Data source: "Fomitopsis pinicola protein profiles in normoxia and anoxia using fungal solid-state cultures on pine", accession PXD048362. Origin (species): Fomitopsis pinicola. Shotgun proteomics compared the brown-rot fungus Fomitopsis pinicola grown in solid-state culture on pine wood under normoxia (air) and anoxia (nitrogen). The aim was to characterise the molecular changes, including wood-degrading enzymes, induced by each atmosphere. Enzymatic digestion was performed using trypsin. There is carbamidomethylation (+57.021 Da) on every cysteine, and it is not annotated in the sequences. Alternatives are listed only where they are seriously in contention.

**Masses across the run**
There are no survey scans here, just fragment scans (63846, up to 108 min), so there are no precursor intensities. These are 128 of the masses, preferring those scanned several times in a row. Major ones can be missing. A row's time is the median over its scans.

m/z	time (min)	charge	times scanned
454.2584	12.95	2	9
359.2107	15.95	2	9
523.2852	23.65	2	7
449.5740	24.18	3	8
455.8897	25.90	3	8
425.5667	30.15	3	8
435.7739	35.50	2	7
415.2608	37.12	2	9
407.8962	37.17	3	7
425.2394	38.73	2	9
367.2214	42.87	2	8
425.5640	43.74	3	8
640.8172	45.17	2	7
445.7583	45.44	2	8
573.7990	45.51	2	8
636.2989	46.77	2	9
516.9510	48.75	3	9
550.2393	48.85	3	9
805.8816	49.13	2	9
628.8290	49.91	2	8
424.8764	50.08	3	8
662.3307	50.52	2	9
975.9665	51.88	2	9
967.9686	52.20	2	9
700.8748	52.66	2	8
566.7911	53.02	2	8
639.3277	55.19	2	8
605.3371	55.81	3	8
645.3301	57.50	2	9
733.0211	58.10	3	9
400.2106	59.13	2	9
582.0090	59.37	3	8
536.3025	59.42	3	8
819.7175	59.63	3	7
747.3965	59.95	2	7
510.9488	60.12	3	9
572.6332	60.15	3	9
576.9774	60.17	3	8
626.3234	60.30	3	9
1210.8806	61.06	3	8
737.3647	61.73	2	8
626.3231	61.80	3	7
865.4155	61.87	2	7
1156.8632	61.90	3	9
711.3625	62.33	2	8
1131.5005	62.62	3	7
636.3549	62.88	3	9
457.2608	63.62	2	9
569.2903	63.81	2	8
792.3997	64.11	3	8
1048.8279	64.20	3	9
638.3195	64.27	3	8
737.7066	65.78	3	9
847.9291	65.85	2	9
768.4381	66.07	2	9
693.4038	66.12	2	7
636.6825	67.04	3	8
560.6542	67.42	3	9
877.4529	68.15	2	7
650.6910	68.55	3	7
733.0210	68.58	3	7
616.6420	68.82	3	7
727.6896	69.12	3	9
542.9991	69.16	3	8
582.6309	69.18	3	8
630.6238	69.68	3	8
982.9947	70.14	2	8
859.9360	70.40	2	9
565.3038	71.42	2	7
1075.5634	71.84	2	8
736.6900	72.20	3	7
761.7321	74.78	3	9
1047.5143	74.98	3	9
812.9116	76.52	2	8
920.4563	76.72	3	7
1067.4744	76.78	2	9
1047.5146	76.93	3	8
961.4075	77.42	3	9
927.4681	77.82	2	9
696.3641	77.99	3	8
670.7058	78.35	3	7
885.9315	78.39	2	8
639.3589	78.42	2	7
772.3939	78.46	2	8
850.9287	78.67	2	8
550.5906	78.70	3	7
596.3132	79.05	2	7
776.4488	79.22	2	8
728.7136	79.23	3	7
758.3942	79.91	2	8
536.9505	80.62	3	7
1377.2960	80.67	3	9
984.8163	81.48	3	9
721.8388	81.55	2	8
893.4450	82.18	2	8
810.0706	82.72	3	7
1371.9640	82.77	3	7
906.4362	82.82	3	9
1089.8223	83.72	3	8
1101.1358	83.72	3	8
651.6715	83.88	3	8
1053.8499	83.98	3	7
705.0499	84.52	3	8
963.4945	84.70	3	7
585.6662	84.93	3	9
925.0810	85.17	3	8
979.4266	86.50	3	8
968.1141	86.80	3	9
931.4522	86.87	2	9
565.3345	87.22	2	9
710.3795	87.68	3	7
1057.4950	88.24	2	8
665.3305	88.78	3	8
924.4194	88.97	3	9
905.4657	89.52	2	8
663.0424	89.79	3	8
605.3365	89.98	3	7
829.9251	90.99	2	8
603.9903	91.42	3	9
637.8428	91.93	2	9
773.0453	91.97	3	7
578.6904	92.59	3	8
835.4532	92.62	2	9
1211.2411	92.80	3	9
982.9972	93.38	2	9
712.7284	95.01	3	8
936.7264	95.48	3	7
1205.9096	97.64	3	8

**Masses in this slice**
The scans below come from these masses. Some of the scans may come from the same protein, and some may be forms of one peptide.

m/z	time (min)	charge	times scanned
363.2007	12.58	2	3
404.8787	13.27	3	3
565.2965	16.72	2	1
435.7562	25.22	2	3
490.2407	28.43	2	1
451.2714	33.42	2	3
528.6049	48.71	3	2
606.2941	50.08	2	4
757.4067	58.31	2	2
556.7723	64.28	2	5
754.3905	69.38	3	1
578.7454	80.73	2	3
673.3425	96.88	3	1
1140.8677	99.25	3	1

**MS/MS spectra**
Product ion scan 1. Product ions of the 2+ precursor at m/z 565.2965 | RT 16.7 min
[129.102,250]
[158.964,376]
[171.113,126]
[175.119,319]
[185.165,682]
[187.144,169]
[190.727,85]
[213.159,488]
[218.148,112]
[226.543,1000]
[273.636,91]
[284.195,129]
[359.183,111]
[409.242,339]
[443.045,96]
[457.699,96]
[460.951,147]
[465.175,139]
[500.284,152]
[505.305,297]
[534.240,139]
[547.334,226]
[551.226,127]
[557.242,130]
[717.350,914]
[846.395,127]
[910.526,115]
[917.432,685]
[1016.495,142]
Labelled peaks:
175.12 y1
717.35 y6
359.18 y6^2
846.40 y7
917.43 y8
1016.50 y9
213.16 b2
284.20 b3
185.17 a2
171.11 internal-VA
Ranked matches:
#1 IVAEPTSEQR | firm

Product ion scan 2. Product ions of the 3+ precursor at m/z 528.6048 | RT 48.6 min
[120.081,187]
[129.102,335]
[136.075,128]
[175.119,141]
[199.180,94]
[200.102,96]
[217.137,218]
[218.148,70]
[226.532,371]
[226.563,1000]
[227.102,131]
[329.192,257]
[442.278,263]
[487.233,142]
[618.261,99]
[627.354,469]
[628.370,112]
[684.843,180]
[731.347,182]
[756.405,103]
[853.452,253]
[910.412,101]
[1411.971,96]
Labelled peaks:
175.12 y1
329.19 y3
442.28 y4
627.35 y6
756.41 y7
853.45 y8
731.35 b6
217.14 a2
487.23 internal-KGWD
Ranked matches:
#1 IMKGWDPEGQLGPR | good

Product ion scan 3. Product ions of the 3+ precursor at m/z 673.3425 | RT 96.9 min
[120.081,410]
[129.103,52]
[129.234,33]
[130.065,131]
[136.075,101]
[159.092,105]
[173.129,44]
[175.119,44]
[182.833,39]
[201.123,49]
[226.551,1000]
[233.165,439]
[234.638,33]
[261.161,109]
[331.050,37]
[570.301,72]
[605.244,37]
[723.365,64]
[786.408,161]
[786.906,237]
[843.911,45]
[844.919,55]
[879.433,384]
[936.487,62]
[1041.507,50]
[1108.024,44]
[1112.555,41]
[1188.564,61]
Labelled peaks:
175.12 y1
570.30 y4
1041.51 y8
1112.56 y9
786.41 y13^2
843.91 y14^2
879.43 y15^2
261.16 b2
233.17 a2
120.08 imm F
786.91 y13^2 M+1
Ranked matches:
#1 FIADGVFRAELNDFFTR | good

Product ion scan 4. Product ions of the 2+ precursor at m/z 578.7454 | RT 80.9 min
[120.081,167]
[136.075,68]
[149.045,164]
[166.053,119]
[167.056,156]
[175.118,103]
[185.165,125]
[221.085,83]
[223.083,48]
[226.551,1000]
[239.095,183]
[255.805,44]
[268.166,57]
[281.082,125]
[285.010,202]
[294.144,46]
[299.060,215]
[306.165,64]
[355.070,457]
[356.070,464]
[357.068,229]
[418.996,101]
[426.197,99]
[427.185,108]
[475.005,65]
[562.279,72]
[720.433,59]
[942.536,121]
Labelled peaks: none
Ranked matches: none found

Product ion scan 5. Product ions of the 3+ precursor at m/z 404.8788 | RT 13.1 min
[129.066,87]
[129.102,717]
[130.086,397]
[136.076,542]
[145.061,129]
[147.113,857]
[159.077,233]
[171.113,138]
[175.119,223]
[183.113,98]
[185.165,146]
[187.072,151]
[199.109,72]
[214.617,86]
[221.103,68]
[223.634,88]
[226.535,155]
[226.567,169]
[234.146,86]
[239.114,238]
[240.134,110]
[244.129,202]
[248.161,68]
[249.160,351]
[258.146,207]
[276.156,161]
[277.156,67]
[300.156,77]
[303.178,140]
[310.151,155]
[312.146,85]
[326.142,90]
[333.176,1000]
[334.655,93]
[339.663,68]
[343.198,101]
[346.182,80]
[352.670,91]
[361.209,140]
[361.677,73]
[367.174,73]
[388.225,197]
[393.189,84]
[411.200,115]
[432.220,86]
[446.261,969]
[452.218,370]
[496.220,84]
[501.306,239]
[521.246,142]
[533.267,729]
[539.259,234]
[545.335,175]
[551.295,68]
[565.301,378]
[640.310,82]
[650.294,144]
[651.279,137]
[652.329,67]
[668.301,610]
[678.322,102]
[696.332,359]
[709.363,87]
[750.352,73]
Labelled peaks:
147.11 y1
276.16 y2
333.18 y3
446.26 y4
223.63 y4^2
545.34 y5
310.15 b3
411.20 b4
539.26 b5
668.30 b6
334.66 b6^2
129.10 y1-H2O
130.09 y1-NH3
258.15 y2-H2O
393.19 b4-H2O
521.25 b5-H2O
650.29 b6-H2O
651.28 b6-NH3
326.14 b6-NH3^2
432.22 b8-NH3^2
640.31 a6
159.08 internal-GE-CO
171.11 internal-LG
187.07 internal-GE
221.10 internal-TH-H2O
239.11 internal-TH
300.16 internal-LGE
367.17 internal-HTQ
Ranked matches:
#1 ATHTQEVLGEK | firm

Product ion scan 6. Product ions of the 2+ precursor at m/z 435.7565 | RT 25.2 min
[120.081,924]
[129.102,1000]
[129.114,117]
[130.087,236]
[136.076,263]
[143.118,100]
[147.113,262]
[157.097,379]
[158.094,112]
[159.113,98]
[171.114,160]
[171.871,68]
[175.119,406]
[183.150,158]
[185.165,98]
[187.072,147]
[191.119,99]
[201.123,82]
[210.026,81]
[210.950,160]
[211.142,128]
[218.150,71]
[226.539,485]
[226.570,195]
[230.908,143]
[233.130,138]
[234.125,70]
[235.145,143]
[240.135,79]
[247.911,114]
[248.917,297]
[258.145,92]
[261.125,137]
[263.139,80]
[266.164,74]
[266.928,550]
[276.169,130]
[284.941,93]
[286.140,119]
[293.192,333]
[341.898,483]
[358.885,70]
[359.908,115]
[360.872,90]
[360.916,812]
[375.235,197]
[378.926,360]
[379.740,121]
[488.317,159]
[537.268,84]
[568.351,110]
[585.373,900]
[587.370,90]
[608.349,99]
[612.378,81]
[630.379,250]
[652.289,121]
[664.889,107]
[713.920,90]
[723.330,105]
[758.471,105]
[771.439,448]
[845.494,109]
Labelled peaks:
175.12 y1
276.17 y2
375.24 y3
488.32 y4
585.37 y5
293.19 y5^2
771.44 y7
157.10 b2
286.14 b3
158.09 y1-NH3
568.35 y5-NH3
129.10 a2
258.15 a3
129.11 imm R
Ranked matches:
#1 VGEPLVTR | firm

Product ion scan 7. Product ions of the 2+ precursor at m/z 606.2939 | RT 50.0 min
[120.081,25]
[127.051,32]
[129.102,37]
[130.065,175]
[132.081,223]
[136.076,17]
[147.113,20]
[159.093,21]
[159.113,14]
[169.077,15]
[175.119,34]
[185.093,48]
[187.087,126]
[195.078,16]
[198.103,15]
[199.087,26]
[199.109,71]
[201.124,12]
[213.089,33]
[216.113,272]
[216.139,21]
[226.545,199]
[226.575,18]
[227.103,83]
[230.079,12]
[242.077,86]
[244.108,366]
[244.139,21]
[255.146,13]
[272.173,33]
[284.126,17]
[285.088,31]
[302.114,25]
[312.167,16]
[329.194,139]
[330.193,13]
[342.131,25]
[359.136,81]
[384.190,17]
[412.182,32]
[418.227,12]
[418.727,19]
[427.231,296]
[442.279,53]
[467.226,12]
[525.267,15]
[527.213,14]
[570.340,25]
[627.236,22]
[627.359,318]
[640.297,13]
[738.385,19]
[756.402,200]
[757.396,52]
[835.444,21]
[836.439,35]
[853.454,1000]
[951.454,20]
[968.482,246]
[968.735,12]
Relative to scan 2, this peptide measures about 372.22 Da lighter. Shared peaks include that scan's y1, y3, y4, y6, y7 and y8. Shifted by that mass: scan 2's b6 to 359.14 (b3 here).
Labelled peaks:
175.12 y1
272.17 y2
329.19 y3
442.28 y4
570.34 y5
627.36 y6
756.40 y7
853.45 y8
427.23 y8^2
968.48 y9
244.11 b2
359.14 b3
255.15 y2-NH3
312.17 y3-NH3
738.39 y7-H2O
835.44 y8-H2O
418.23 y8-H2O^2
951.45 y9-NH3
216.11 a2
185.09 internal-DP-CO
199.11 internal-PE-CO
213.09 internal-DP
227.10 internal-PE
284.13 internal-PEG
302.11 internal-WD
342.13 internal-DPE
412.18 internal-PEGQ
525.27 internal-PEGQL
159.09 imm W
Ranked matches:
#1 GWDPEGQLGPR | firm

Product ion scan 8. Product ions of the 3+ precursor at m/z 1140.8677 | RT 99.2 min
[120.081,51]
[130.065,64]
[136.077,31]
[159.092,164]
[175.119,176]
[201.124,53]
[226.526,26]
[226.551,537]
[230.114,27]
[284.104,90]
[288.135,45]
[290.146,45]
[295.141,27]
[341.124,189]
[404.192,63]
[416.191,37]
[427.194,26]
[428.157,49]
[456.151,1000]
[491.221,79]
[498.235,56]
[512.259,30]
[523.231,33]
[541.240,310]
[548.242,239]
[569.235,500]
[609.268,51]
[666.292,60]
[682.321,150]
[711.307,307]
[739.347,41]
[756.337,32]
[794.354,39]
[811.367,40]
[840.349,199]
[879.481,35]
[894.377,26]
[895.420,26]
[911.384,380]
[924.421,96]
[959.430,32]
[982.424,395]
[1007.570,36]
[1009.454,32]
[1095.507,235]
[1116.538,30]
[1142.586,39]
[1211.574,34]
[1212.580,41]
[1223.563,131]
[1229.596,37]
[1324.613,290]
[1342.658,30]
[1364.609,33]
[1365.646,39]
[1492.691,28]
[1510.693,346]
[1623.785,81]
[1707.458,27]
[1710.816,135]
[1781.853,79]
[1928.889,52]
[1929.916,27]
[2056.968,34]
Labelled peaks: none
Ranked matches: unidentified

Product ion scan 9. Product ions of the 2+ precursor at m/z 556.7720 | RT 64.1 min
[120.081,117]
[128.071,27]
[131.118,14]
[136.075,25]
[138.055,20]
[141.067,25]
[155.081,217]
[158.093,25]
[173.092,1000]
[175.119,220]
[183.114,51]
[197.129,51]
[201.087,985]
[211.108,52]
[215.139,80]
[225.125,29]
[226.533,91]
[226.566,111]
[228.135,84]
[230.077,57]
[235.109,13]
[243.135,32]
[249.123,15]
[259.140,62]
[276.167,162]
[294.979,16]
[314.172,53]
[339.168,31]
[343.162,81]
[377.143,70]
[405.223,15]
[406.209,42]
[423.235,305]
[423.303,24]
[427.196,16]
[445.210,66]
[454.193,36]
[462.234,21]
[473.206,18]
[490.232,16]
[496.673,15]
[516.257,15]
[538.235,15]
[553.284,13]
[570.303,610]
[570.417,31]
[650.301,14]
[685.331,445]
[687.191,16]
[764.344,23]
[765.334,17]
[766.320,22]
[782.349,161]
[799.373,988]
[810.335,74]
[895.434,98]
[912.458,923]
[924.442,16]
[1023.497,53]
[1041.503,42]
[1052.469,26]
Against scan 3, the neutral mass is about 905.48 Da lighter. Recurring here: scan 3's y1, y4 and y8.
Labelled peaks:
175.12 y1
276.17 y2
423.24 y3
570.30 y4
685.33 y5
799.37 y6
912.46 y7
1041.50 y8
201.09 b2
314.17 b3
158.09 y1-NH3
259.14 y2-NH3
405.22 y3-H2O
406.21 y3-NH3
782.35 y6-NH3
895.43 y7-NH3
1023.50 y8-H2O
173.09 a2
215.14 internal-EL-CO
225.13 internal-EL-H2O
228.14 internal-LN
230.08 internal-ND
243.14 internal-EL
249.12 internal-FT
343.16 internal-LND
377.14 internal-NDF
490.23 internal-LNDF
120.08 imm F
Ranked matches:
#1 AELNDFFTR | firm

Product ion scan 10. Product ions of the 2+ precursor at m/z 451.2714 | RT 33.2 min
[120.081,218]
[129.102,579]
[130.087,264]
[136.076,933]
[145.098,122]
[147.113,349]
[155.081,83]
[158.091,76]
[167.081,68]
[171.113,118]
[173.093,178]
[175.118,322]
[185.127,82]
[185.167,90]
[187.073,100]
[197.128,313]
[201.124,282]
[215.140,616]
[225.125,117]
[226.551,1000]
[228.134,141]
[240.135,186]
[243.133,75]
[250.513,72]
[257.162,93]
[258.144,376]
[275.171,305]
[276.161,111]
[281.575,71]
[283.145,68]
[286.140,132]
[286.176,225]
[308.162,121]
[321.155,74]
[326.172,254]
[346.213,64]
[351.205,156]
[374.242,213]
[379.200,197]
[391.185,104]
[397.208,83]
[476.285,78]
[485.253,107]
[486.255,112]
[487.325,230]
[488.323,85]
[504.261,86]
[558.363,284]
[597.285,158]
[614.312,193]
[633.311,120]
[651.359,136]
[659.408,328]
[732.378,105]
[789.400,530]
Labelled peaks:
147.11 y1
275.17 y2
374.24 y3
487.33 y4
558.36 y5
659.41 y6
243.13 b2
129.10 y1-H2O
130.09 y1-NH3
257.16 y2-H2O
258.14 y2-NH3
225.13 b2-H2O
326.17 b3-H2O
397.21 b4-H2O
215.14 a2
286.18 internal-LTA
Ranked matches:
#1 ELTALVQK | firm
Probably mixed in: IGVELDEK (2+), giving b2 171.11, y3 391.19, y5 633.31, y6 732.38, y7 789.40

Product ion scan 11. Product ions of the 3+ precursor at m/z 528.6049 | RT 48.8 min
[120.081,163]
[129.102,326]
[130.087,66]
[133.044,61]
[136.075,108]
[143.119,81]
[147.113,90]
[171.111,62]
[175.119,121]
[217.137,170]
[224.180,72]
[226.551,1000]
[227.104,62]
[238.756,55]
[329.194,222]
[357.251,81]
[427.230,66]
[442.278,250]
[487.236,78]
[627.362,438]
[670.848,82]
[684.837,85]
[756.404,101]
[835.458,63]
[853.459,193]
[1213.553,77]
The same precursor as scan 2 and at about the same time. Shared peaks include scan 2's y1, y3, y4, y6, y7 and y8.
Labelled peaks:
175.12 y1
329.19 y3
442.28 y4
627.36 y6
756.40 y7
853.46 y8
427.23 y8^2
217.14 a2
Ranked matches:
#1 IMKGWDPEGQLGPR | good

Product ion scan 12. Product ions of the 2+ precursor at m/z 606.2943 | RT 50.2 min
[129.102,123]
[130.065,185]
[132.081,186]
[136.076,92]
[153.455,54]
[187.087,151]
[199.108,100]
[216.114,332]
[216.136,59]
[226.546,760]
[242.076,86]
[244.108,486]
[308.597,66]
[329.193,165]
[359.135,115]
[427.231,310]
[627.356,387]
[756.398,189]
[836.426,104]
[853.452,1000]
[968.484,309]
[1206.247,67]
The same precursor as scan 7 and at about the same time. Shared peaks include scan 7's b2, b3, y3, y6, y7, y8, y8^2 and y9.
Labelled peaks:
329.19 y3
627.36 y6
756.40 y7
853.45 y8
427.23 y8^2
968.48 y9
244.11 b2
359.14 b3
836.43 y8-NH3
216.11 a2
Ranked matches:
#1 GWDPEGQLGPR | firm

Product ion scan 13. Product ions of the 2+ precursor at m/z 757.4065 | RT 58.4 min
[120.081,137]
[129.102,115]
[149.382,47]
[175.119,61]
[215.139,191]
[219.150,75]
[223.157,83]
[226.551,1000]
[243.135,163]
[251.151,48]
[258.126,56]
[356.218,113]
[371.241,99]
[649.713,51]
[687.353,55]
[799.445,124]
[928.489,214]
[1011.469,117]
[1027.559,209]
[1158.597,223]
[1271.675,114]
Labelled peaks:
175.12 y1
371.24 y3
799.45 y7
928.49 y8
1027.56 y9
1158.60 y10
1271.68 y11
243.14 b2
356.22 b3
215.14 a2
Ranked matches:
#1 EILMVESNVQPVR | firm

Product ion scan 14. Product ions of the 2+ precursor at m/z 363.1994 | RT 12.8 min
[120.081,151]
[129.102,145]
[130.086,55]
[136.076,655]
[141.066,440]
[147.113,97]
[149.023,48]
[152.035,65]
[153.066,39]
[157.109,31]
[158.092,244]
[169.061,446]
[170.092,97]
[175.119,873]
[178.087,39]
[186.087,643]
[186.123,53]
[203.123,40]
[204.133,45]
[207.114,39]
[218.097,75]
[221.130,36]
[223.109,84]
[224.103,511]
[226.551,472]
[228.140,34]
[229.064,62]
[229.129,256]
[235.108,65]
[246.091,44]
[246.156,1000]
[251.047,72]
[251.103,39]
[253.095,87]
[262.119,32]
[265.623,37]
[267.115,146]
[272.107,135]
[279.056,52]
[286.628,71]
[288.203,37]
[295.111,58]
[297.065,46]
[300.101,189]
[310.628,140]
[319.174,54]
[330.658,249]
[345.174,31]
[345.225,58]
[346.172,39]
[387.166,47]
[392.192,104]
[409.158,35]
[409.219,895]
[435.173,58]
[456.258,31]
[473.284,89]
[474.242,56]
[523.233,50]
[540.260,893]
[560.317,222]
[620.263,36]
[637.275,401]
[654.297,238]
Labelled peaks: none
Ranked matches: no confident match

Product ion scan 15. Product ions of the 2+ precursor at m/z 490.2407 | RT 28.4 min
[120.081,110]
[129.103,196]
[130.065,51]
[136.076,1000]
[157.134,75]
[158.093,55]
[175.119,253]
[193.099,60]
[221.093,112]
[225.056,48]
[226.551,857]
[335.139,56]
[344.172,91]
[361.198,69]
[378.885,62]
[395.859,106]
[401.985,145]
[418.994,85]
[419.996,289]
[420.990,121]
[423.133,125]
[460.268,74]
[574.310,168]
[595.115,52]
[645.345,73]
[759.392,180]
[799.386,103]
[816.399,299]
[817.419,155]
Labelled peaks:
175.12 y1
361.20 y2
460.27 y3
574.31 y4
645.35 y5
759.39 y6
816.40 y7
221.09 b2
335.14 b3
158.09 y1-NH3
344.17 y2-NH3
799.39 y7-NH3
193.10 a2
136.08 imm Y
Ranked matches:
#1 YGNANVWR | firm

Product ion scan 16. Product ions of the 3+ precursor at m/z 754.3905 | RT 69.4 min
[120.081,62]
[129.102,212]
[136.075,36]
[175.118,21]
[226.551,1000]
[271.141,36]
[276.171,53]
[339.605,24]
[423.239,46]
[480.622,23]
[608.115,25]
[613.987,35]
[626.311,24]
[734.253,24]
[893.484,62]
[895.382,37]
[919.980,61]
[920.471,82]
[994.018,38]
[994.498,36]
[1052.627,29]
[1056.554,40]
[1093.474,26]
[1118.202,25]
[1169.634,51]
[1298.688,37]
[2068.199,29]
Labelled peaks:
175.12 y1
893.48 y7
1056.55 y8
1169.63 y9
1298.69 y10
919.98 y15^2
276.17 b2
423.24 b3
120.08 imm F
136.08 imm Y
Ranked matches:
#1 FKFPENSLELYAEKVQYR | good

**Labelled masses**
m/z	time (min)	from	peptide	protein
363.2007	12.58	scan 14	no label	-
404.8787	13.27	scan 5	ATHTQEVLGEK	40S ribosomal protein S3 (S8G1W2)
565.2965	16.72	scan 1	IVAEPTSEQR	40S ribosomal protein S3 (S8G1W2)
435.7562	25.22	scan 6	VGEPLVTR	Serine/threonine-protein phosphatase (S8FT61)
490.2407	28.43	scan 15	YGNANVWR	Serine/threonine-protein phosphatase (S8FT61)
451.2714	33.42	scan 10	ELTALVQK	40S ribosomal protein S3 (S8G1W2)
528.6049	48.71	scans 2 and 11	IMKGWDPEGQLGPR	40S ribosomal protein S3 (S8G1W2)
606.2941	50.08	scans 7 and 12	GWDPEGQLGPR	40S ribosomal protein S3 (S8G1W2)
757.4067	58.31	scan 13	EILMVESNVQPVR	Serine/threonine-protein phosphatase (S8FT61)
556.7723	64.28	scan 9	AELNDFFTR	40S ribosomal protein S3 (S8G1W2)
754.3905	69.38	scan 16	FKFPENSLELYAEKVQYR	40S ribosomal protein S3 (S8G1W2)
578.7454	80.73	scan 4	no label	-
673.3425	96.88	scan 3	FIADGVFRAELNDFFTR	40S ribosomal protein S3 (S8G1W2)
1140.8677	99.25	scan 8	no label	-

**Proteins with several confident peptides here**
- Scans 1, 2, 3, 5, 7, 9, 10, 11, 12 and 16: 8 peptides of 40S ribosomal protein S3 (FOMPIDRAFT_1021965, S8G1W2, Fomitopsis schrenkii). These scans cover residues 11-27, 52-62, 68-75, 77-94, 188-201 and 218-227 of its 263 residues.
- Scans 6, 13 and 15: 3 peptides of Serine/threonine-protein phosphatase (FOMPIDRAFT_1161651, S8FT61, Fomitopsis schrenkii). These scans cover residues 32-44, 132-139 and 290-297 of its 304 residues.